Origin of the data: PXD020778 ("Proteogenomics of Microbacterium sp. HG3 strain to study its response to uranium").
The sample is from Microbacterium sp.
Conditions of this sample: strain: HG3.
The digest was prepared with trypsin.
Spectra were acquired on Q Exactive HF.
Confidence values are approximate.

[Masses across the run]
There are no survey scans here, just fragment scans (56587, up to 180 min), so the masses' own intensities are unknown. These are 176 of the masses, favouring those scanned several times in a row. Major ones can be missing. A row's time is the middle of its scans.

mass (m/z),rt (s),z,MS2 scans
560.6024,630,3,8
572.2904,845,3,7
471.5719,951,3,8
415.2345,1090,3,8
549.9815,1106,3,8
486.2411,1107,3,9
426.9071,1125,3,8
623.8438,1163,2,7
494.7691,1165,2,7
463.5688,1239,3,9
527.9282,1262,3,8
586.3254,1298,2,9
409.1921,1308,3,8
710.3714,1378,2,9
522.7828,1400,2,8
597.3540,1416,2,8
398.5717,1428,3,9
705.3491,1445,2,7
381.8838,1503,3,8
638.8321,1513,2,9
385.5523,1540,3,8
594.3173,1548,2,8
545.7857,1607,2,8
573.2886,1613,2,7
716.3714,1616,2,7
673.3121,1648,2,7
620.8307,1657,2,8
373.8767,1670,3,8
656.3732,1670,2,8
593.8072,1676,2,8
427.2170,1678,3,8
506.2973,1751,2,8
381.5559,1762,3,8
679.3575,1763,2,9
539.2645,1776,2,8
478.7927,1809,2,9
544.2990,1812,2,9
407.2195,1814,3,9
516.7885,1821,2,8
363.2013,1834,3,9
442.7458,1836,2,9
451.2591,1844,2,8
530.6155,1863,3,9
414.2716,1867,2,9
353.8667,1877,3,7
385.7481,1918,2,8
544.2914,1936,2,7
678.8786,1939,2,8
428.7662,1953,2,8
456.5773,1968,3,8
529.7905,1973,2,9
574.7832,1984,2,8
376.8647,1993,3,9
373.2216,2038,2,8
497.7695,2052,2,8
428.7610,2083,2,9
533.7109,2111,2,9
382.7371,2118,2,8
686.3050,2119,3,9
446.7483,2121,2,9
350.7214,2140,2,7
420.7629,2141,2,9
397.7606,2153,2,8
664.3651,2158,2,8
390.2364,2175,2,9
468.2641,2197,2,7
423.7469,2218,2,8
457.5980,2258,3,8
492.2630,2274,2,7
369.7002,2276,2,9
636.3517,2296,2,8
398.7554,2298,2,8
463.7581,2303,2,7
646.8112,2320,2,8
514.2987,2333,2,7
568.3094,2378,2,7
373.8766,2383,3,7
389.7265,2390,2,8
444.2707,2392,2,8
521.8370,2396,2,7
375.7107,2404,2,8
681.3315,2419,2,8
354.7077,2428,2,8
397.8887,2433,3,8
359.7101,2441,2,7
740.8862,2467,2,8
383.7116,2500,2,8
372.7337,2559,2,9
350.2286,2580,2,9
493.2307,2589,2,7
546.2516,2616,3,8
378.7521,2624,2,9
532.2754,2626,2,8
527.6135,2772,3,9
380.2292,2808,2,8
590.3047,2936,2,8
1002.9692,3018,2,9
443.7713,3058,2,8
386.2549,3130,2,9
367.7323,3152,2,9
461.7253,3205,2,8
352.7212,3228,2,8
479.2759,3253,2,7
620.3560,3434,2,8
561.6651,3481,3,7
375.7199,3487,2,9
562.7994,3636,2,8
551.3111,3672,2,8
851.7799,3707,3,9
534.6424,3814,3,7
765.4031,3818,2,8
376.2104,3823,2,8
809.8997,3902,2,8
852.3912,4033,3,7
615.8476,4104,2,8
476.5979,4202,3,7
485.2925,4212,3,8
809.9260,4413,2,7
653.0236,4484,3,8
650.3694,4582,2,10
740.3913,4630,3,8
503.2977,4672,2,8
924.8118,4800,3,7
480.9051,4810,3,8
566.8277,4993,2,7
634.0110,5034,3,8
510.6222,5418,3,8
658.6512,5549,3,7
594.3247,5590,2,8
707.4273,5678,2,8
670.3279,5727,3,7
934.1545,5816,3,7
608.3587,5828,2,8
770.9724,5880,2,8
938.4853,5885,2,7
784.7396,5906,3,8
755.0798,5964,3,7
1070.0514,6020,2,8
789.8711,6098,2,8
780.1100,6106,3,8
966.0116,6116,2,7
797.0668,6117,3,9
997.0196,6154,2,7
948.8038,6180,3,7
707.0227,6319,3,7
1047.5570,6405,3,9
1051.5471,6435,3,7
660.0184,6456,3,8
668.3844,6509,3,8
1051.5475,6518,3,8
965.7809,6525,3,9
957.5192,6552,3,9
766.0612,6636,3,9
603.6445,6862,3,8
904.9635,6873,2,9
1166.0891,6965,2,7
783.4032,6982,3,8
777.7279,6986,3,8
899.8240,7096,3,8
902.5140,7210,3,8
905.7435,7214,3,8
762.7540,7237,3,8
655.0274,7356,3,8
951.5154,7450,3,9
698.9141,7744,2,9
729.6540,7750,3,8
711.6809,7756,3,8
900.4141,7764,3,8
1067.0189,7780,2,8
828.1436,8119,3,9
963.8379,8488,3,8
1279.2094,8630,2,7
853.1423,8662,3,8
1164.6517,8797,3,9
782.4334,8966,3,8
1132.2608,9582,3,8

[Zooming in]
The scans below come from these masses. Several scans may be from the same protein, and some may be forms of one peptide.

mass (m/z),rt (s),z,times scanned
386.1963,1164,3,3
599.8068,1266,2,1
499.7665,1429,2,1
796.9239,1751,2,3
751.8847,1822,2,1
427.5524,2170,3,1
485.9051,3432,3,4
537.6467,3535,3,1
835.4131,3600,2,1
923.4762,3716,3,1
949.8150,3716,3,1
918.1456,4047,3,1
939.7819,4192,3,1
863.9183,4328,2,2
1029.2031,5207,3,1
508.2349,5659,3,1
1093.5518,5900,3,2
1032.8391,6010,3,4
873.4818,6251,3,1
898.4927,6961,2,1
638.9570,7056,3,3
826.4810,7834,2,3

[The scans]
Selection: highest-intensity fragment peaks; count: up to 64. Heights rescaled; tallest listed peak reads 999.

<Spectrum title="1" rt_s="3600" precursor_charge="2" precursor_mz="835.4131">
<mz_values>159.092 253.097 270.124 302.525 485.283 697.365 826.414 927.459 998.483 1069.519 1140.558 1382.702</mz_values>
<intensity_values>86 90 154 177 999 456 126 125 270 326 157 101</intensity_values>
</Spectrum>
Peptide candidates:
* WTIEAAATEPDPAAAR (confidence 99%)
Fragment matches: 159.092 -> immonium W | 270.124 -> b(2)-H2O | 485.283 -> y(5) | 697.365 -> y(7) | 826.414 -> y(8) | 927.459 -> y(9) | 998.483 -> y(10) | 1069.519 -> y(11) | 1140.558 -> y(12) | 1382.702 -> y(14)

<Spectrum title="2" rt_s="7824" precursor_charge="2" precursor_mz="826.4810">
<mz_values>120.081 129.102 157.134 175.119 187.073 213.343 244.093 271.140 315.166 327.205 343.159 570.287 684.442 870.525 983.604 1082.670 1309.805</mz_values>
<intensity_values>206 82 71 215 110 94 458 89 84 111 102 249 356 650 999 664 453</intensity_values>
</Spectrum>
Peptide candidates:
* DAGVNLVIWPVSLLR (confidence 99%)
Source protein: Methylisocitrate lyase (prpB, A0AAD3ZYM9, Microbacterium maritypicum)
Fragment matches: 175.119 -> y(1) | 187.073 -> b(2) | 244.093 -> b(3) | 271.140 -> internal GVN | 315.166 -> a(4) | 327.205 -> internal VNL | 343.159 -> b(4) | 570.287 -> b(6) | 684.442 -> y(6) | 870.525 -> y(7) | 983.604 -> y(8) | 1082.670 -> y(9) | 1309.805 -> y(11)

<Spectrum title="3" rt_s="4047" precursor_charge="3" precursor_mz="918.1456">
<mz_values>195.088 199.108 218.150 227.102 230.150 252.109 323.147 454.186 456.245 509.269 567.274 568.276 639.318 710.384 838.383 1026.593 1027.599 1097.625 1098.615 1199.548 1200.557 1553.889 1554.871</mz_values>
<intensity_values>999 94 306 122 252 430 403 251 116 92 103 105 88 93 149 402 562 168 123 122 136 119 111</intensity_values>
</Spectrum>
Peptide candidates:
* GHGAMIAAEFVDPETKAPNAALTAAVAK selected as M+1 (confidence 90%)
Source protein: 4-aminobutyrate--2-oxoglutarate transaminase (gabT, A0ACD4B3L7, Microbacterium maritypicum)
Fragment matches: 195.088 -> b(2) | 199.108 -> internal PE-CO | 218.150 -> y(2) | 227.102 -> internal PE | 230.150 -> y(5)(2+) | 252.109 -> b(3) | 323.147 -> b(4) | 454.186 -> b(5) | 456.245 -> internal PETK | 567.274 -> b(6) | 568.276 -> b(6) M+1 | 838.383 -> b(9) | 1026.593 -> y(11) | 1027.599 -> y(11) M+1 | 1097.625 -> y(12) | 1199.548 -> b(12) | 1200.557 -> b(12) M+1

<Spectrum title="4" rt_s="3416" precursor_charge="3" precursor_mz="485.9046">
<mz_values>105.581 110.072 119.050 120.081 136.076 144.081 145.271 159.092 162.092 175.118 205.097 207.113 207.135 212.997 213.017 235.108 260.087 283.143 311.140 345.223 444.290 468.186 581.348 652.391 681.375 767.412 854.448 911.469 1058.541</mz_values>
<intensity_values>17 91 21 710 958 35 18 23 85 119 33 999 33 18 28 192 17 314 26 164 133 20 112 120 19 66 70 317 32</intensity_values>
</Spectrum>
Peptide candidates:
* SFYFGSDAHVGLR (confidence 99%)
Fragment matches: 110.072 -> immonium H | 120.081 -> immonium F | 136.076 -> immonium Y | 175.118 -> y(1) | 205.097 -> internal FG | 207.113 -> a(2) | 235.108 -> b(2) | 260.087 -> internal GSD | 283.143 -> internal FY-CO | 311.140 -> internal FY | 345.223 -> y(3) | 444.290 -> y(4) | 581.348 -> y(5) | 652.391 -> y(6) | 767.412 -> y(7) | 854.448 -> y(8) | 911.469 -> y(9) | 1058.541 -> y(10)

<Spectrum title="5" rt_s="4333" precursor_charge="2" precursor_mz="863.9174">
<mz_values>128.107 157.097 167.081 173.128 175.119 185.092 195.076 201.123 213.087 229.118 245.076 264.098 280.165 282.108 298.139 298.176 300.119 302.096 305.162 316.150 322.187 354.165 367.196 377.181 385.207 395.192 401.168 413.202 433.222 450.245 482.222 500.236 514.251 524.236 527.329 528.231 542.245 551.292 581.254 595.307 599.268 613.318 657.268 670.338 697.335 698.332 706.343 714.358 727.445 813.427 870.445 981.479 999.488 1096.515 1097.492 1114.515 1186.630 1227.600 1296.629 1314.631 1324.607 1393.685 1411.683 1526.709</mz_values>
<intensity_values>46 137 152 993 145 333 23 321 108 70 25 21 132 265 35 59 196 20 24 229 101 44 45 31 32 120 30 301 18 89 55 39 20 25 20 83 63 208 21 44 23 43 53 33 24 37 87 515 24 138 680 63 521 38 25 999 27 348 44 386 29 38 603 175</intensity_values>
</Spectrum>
Peptide candidates:
* SIDPSLDEGVYTQFR (confidence 99%)
Fragment matches: 157.097 -> internal GV | 167.081 -> internal PS-H2O | 173.128 -> a(2) | 175.119 -> y(1) | 185.092 -> internal PS | 201.123 -> b(2) | 213.087 -> internal DP | 229.118 -> internal ID | 245.076 -> internal DE | 280.165 -> internal PSL-H2O | 282.108 -> internal DPS-H2O | 298.139 -> b(3)-H2O | 298.176 -> internal PSL | 300.119 -> internal DPS | 302.096 -> internal DEG | 305.162 -> y(2)-NH3 | 316.150 -> b(3) | 322.187 -> y(2) | 377.181 -> internal TQF | 385.207 -> a(4) | 395.192 -> b(4)-H2O | 401.168 -> internal DEGV | 413.202 -> b(4) | 433.222 -> y(3)-NH3 | 450.245 -> y(3) | 482.222 -> b(5)-H2O | 500.236 -> b(5) | 542.245 -> internal PSLDE | 551.292 -> y(4) | 595.307 -> b(6)-H2O | 599.268 -> internal PSLDEG | 613.318 -> b(6) | 697.335 -> y(5)-NH3 | 706.343 -> y(12)(2+) | 714.358 -> y(5) | 813.427 -> y(6) | 870.445 -> y(7) | 981.479 -> y(8)-H2O | 999.488 -> y(8) | 1097.492 -> y(9)-NH3 | 1114.515 -> y(9) | 1227.600 -> y(10) | 1296.629 -> y(11)-H2O | 1314.631 -> y(11) | 1393.685 -> y(12)-H2O | 1411.683 -> y(12) | 1526.709 -> y(13)

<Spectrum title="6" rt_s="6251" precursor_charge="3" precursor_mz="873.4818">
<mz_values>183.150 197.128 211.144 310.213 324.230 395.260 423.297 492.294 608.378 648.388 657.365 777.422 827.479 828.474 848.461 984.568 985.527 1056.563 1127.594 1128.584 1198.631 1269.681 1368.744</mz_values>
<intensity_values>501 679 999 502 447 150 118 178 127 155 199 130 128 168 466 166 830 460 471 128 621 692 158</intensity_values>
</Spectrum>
Peptide candidates:
* VPLLANVGGAADATVAAAAHAEGVGLFR (confidence 90%)
Fragment matches: 183.150 -> internal PL-CO | 197.128 -> b(2) | 211.144 -> internal PL | 310.213 -> b(3) | 324.230 -> internal PLL | 423.297 -> b(4) | 492.294 -> y(4) | 608.378 -> b(6) | 648.388 -> y(6) | 777.422 -> y(7) | 848.461 -> y(8) | 985.527 -> y(9) | 1056.563 -> y(10) | 1127.594 -> y(11) | 1198.631 -> y(12) | 1269.681 -> y(13) | 1368.744 -> y(14)

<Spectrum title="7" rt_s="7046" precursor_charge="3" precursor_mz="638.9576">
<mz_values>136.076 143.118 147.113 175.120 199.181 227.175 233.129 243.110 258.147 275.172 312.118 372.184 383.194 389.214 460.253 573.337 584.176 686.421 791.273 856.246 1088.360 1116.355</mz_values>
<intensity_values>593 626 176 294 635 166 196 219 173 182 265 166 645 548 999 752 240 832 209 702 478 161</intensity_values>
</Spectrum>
Peptide candidates: not identified

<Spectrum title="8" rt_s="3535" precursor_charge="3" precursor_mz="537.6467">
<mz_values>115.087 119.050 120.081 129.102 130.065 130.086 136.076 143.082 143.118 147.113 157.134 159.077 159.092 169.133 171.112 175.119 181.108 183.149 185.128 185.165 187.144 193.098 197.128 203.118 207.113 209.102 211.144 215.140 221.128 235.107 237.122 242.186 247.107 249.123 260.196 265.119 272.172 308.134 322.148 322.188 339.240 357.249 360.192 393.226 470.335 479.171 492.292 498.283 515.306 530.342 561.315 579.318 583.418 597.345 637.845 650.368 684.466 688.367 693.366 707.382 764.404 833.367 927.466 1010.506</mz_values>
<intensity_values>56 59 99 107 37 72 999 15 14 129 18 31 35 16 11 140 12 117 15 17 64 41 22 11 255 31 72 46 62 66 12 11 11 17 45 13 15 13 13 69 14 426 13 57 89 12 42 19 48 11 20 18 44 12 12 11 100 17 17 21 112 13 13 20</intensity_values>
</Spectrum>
Peptide candidates:
* IAHAVSAGGYTLIPLK (confidence 99%)
Source protein: SsrA-binding protein SmpB (smpB, A0ACD4B9S3, Microbacterium maritypicum)
Fragment matches: 129.102 -> y(1)-H2O | 130.086 -> y(1)-NH3 | 136.076 -> immonium Y | 143.118 -> internal AV-CO | 147.113 -> y(1) | 157.134 -> a(2) | 159.077 -> internal SA | 171.112 -> internal AV | 181.108 -> internal AH-CO | 183.149 -> internal IP-CO | 185.128 -> b(2) | 187.144 -> internal TL-CO | 197.128 -> internal TL-H2O | 209.102 -> internal AH | 211.144 -> internal IP | 215.140 -> internal TL | 237.122 -> internal YT-CO | 242.186 -> y(2)-H2O | 247.107 -> internal YT-H2O | 260.196 -> y(2) | 265.119 -> internal YT | 322.188 -> b(3) | 339.240 -> y(3)-H2O | 357.249 -> y(3) | 393.226 -> b(4) | 470.335 -> y(4) | 492.292 -> b(5) | 561.315 -> b(6)-H2O | 579.318 -> b(6) | 583.418 -> y(5) | 650.368 -> b(7) | 684.466 -> y(6) | 707.382 -> b(8) | 764.404 -> b(9) | 927.466 -> b(10) | 1010.506 -> b(11)-H2O

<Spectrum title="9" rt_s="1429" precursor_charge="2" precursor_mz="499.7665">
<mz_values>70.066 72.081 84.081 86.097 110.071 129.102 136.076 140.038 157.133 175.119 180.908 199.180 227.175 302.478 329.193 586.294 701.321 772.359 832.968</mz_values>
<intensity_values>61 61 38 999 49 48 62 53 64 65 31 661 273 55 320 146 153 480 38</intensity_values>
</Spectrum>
Peptide candidates:
* LLADAADGPR (confidence 99%)
Fragment matches: 70.066 -> immonium P | 86.097 -> immonium L/I | 175.119 -> y(1) | 199.180 -> a(2) | 227.175 -> b(2) | 329.193 -> y(3) | 586.294 -> y(6) | 701.321 -> y(7) | 772.359 -> y(8)

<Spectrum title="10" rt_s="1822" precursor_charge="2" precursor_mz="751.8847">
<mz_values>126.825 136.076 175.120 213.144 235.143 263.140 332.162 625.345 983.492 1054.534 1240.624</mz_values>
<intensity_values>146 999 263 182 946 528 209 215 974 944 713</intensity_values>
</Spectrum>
Peptide candidates:
* YVSVAGTAEVVHDR (confidence 90%)
Source protein: General stress protein (MLI01_13670, A0A4Y4B6Y3, Microbacterium maritypicum)
Fragment matches: 136.076 -> immonium Y | 175.120 -> y(1) | 235.143 -> a(2) | 263.140 -> b(2) | 332.162 -> b(3)-H2O | 625.345 -> y(5) | 983.492 -> y(9) | 1054.534 -> y(10) | 1240.624 -> y(12)

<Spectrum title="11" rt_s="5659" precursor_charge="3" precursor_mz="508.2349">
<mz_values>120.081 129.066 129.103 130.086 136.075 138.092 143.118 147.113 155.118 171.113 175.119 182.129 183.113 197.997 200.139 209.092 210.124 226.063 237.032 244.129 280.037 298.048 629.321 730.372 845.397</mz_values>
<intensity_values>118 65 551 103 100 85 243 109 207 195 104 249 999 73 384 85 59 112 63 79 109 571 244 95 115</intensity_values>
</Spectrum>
Peptide candidates: not identified

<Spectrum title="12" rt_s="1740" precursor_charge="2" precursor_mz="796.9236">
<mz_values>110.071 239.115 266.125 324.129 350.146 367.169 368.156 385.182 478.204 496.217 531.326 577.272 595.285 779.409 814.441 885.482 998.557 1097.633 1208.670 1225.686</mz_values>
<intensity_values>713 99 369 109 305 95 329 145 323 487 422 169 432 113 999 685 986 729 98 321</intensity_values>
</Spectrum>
Peptide candidates:
* ETHQVLAPADGVVTR (confidence 90%)
Fragment matches: 110.071 -> immonium H | 239.115 -> internal TH | 266.125 -> internal HQ | 350.146 -> b(3)-H2O | 368.156 -> b(3) | 478.204 -> b(4)-H2O | 496.217 -> b(4) | 531.326 -> y(5) | 577.272 -> b(5)-H2O | 595.285 -> b(5) | 779.409 -> b(7) | 814.441 -> y(8) | 885.482 -> y(9) | 998.557 -> y(10) | 1097.633 -> y(11) | 1208.670 -> y(12)-NH3 | 1225.686 -> y(12)

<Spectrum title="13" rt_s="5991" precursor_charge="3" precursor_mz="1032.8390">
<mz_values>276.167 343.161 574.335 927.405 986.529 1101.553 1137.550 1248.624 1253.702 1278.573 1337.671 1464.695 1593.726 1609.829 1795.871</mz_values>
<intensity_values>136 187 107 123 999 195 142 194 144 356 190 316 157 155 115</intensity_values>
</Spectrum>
Peptide candidates:
* AKGFDTFC[Carbamidomethyl]PLGPVIETDFDPAQATIETR (confidence 90%)
Fragment matches: 276.167 -> y(2) | 927.405 -> b(8) | 986.529 -> y(9) | 1101.553 -> y(10) | 1137.550 -> b(10) | 1248.624 -> y(11) | 1464.695 -> y(13)

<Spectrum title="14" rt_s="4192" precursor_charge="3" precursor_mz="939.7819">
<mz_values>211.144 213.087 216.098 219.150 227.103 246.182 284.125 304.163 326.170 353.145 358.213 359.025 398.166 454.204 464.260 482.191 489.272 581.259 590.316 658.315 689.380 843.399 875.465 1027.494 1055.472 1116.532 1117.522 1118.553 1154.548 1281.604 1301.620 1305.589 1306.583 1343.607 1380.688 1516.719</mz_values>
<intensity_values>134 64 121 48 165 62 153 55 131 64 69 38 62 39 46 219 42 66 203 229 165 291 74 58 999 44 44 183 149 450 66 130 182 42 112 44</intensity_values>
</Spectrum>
Peptide candidates: unknown
Part of the spectrum fits: QSGPEVYDQWVTNEVK/2 at m/z 939.95, with 216.098 -> b(2) | 246.182 -> y(2) | 590.316 -> y(5) | 689.380 -> y(6) | 875.465 -> y(7) | 1118.553 -> y(9) | 1281.604 -> y(10) | 1380.688 -> y(11)

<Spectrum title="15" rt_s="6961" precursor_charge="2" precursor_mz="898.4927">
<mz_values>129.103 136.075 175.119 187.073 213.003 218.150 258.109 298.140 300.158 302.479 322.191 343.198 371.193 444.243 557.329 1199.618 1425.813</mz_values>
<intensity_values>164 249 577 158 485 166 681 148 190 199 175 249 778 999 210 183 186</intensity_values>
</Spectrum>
Peptide candidates:
* ADAIILDLEDAVLPEAK (confidence 90%)
Fragment matches: 129.103 -> y(1)-H2O | 187.073 -> b(2) | 218.150 -> y(2) | 258.109 -> b(3) | 298.140 -> internal PEA | 300.158 -> internal DAI | 343.198 -> a(4) | 371.193 -> b(4) | 444.243 -> y(4) | 557.329 -> y(5) | 1199.618 -> y(11)

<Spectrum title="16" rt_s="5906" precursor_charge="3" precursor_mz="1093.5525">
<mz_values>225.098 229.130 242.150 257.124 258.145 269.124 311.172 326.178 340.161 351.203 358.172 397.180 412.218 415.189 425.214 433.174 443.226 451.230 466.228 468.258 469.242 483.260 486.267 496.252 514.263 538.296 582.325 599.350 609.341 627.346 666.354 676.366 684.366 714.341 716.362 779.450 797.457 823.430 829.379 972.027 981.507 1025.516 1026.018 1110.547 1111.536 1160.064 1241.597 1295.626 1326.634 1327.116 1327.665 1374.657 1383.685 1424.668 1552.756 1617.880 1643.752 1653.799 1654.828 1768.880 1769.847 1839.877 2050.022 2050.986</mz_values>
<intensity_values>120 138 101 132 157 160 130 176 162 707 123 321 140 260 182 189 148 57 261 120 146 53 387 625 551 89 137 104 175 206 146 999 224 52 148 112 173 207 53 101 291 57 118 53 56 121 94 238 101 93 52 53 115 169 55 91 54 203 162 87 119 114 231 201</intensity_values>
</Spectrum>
Peptide candidates:
* AGGATGVIGIYGPDPLADTKEGQEGTFPLDFGK (confidence 90%)
Fragment matches: 229.130 -> a(4) | 257.124 -> b(4) | 258.145 -> internal KE | 340.161 -> b(5)-H2O | 351.203 -> y(3) | 358.172 -> b(5) | 397.180 -> b(6)-H2O | 412.218 -> y(7)(2+) | 415.189 -> b(6) | 433.174 -> internal YGPD | 443.226 -> internal KEGQ | 466.228 -> y(4) | 486.267 -> a(7) | 496.252 -> b(7)-H2O | 514.263 -> b(7) | 599.350 -> a(8) | 609.341 -> b(8)-H2O | 627.346 -> b(8) | 666.354 -> b(9)-H2O | 676.366 -> y(6) | 684.366 -> b(9) | 779.450 -> b(10)-H2O | 797.457 -> b(10) | 823.430 -> y(7) | 981.507 -> y(9) | 1025.516 -> y(19)(2+) | 1026.018 -> y(19)(2+) M+1 | 1110.547 -> y(10) | 1160.064 -> y(22)(2+) | 1241.597 -> y(23)(2+) | 1295.626 -> y(12) | 1326.634 -> y(25)(2+) | 1374.657 -> y(26)-NH3(2+) | 1424.668 -> y(13) | 1552.756 -> y(14) | 1653.799 -> y(15) | 1839.877 -> y(17) | 2050.022 -> y(19)

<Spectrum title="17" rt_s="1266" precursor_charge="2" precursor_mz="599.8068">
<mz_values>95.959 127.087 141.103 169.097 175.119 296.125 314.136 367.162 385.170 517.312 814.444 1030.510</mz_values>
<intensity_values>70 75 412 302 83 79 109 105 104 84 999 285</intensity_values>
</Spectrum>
Peptide candidates:
* APSEPAETIAGR (confidence 90%)
Fragment matches: 141.103 -> a(2) | 169.097 -> b(2) | 175.119 -> y(1) | 296.125 -> internal PSE-H2O | 314.136 -> internal PSE | 367.162 -> b(4)-H2O | 385.170 -> b(4) | 517.312 -> y(5) | 814.444 -> y(8) | 1030.510 -> y(10)

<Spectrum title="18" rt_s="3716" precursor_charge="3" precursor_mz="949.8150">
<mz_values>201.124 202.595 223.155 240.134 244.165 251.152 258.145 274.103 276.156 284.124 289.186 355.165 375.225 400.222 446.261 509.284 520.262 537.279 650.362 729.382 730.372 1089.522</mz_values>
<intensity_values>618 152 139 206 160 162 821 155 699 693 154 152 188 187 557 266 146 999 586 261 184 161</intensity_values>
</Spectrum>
Peptide candidates: unknown
Part of the spectrum fits: SIAQHISFANPSYLSREDVPADAVEK/3 at m/z 948.81, with 201.124 -> b(2) | 276.156 -> y(2) | 375.225 -> y(3) | 400.222 -> b(4) | 446.261 -> y(4) | 537.279 -> b(5) | 650.362 -> b(6) | 729.382 -> y(7)

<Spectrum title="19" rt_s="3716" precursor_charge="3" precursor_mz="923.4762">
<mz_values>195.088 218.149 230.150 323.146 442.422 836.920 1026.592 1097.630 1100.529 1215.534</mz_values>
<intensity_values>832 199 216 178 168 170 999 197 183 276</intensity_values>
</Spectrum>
Peptide candidates:
* GHGAM[Oxidation]IAAEFVDPETKAPNAALTAAVAK selected as M+1 (confidence 90%)
Source protein: 4-aminobutyrate--2-oxoglutarate transaminase (gabT, A0ACD4B3L7, Microbacterium maritypicum)
Fragment matches: 195.088 -> b(2) | 218.149 -> y(2) | 230.150 -> y(5)(2+) | 323.146 -> b(4) | 1026.592 -> y(11) | 1097.630 -> y(12) | 1100.529 -> b(11) | 1215.534 -> b(12)

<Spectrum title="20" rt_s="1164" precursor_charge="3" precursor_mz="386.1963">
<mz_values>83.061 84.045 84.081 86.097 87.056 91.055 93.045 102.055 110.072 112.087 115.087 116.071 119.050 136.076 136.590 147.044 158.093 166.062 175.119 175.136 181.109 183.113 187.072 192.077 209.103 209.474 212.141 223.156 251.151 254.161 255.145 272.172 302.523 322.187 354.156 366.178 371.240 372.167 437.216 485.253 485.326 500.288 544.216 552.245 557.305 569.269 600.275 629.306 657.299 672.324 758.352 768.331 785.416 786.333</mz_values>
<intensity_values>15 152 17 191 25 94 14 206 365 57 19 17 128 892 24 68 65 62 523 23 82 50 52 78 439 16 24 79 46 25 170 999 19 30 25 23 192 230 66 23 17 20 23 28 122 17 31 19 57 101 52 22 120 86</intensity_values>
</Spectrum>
Peptide candidates:
* YAHIDGEVPR (confidence 99%)
Fragment matches: 84.045 -> immonium E-H2O | 86.097 -> immonium L/I | 102.055 -> immonium E | 110.072 -> immonium H | 112.087 -> immonium R-NH3 | 136.076 -> immonium Y | 136.590 -> y(2)(2+) | 158.093 -> y(1)-NH3 | 175.119 -> y(1) | 181.109 -> internal AH-CO | 187.072 -> internal GE | 209.103 -> internal AH | 223.156 -> internal HI-CO | 251.151 -> internal HI | 254.161 -> y(2)-H2O | 255.145 -> y(2)-NH3 | 272.172 -> y(2) | 322.187 -> internal AHI | 354.156 -> b(3)-H2O | 366.178 -> internal HID | 371.240 -> y(3) | 372.167 -> b(3) | 437.216 -> internal AHID | 485.253 -> b(4) | 500.288 -> y(4) | 557.305 -> y(5) | 600.275 -> b(5) | 629.306 -> a(6) | 657.299 -> b(6) | 768.331 -> b(7)-H2O | 785.416 -> y(7)

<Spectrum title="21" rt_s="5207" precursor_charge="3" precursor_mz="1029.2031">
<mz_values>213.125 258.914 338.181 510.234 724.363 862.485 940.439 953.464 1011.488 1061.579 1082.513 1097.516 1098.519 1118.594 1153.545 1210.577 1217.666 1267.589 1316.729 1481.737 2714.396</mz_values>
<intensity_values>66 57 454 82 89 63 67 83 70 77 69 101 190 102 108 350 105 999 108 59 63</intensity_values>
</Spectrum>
Peptide candidates:
* LQLAHVAEAQAVVAAETIGGAETQTLGDYR selected as M+3 (confidence 70%)
* LQLAHVAEAQGVVAAETIAGAETQTLGDYR selected as M+3 (confidence 15%)
The evidence is split between these peptides.
Fragment matches (first sequence): 338.181 -> y(2) | 510.234 -> y(4) | 724.363 -> y(6) | 862.485 -> b(8) | 953.464 -> y(8) | 1061.579 -> b(10) | 1082.513 -> y(9) | 1153.545 -> y(10) | 1210.577 -> y(11) | 1267.589 -> y(12) | 1481.737 -> y(14)

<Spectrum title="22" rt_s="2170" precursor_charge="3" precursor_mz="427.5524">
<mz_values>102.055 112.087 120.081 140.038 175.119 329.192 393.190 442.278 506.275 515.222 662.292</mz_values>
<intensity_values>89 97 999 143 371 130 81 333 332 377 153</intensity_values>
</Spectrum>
Peptide candidates:
* RDENFLIM[Oxidation]AR (confidence 99%)
Source protein: Methylisocitrate lyase (prpB, A0AAD3ZYM9, Microbacterium maritypicum)
Fragment matches: 102.055 -> immonium E | 112.087 -> immonium R-NH3 | 120.081 -> immonium F | 175.119 -> y(1) | 329.192 -> y(3)-CH4SO | 393.190 -> y(3) | 442.278 -> y(4)-CH4SO | 506.275 -> y(4) | 515.222 -> b(4) | 662.292 -> b(5)

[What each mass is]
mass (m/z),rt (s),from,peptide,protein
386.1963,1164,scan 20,YAHIDGEVPR,-
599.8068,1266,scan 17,APSEPAETIAGR,-
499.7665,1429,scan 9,LLADAADGPR,-
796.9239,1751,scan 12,ETHQVLAPADGVVTR,-
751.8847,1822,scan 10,YVSVAGTAEVVHDR,General stress protein (A0A4Y4B6Y3)
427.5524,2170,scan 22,RDENFLIM[Oxidation]AR,prpB
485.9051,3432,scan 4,SFYFGSDAHVGLR,-
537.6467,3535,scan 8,IAHAVSAGGYTLIPLK,smpB
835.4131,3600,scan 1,WTIEAAATEPDPAAAR,-
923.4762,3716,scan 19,GHGAM[Oxidation]IAAEFVDPETKAPNAALTAAVAK selected as M+1,gabT
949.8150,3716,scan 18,unassigned,-
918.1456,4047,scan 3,GHGAMIAAEFVDPETKAPNAALTAAVAK selected as M+1,gabT
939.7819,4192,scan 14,unassigned,-
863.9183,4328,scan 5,SIDPSLDEGVYTQFR,-
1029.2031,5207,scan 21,LQLAHVAEAQAVVAAETIGGAETQTLGDYR selected as M+3 (uncertain),-
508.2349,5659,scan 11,unassigned,-
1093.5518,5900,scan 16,AGGATGVIGIYGPDPLADTKEGQEGTFPLDFGK,-
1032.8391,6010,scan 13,AKGFDTFC[Carbamidomethyl]PLGPVIETDFDPAQATIETR,-
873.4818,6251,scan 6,VPLLANVGGAADATVAAAAHAEGVGLFR,-
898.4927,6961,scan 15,ADAIILDLEDAVLPEAK,-
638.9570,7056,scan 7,unassigned,-
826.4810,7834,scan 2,DAGVNLVIWPVSLLR,prpB

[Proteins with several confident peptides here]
- Scans 2 and 22: 2 peptides of Methylisocitrate lyase (prpB, A0AAD3ZYM9, Microbacterium maritypicum). These scans cover residues 152-161 and 230-244 of its 300 residues.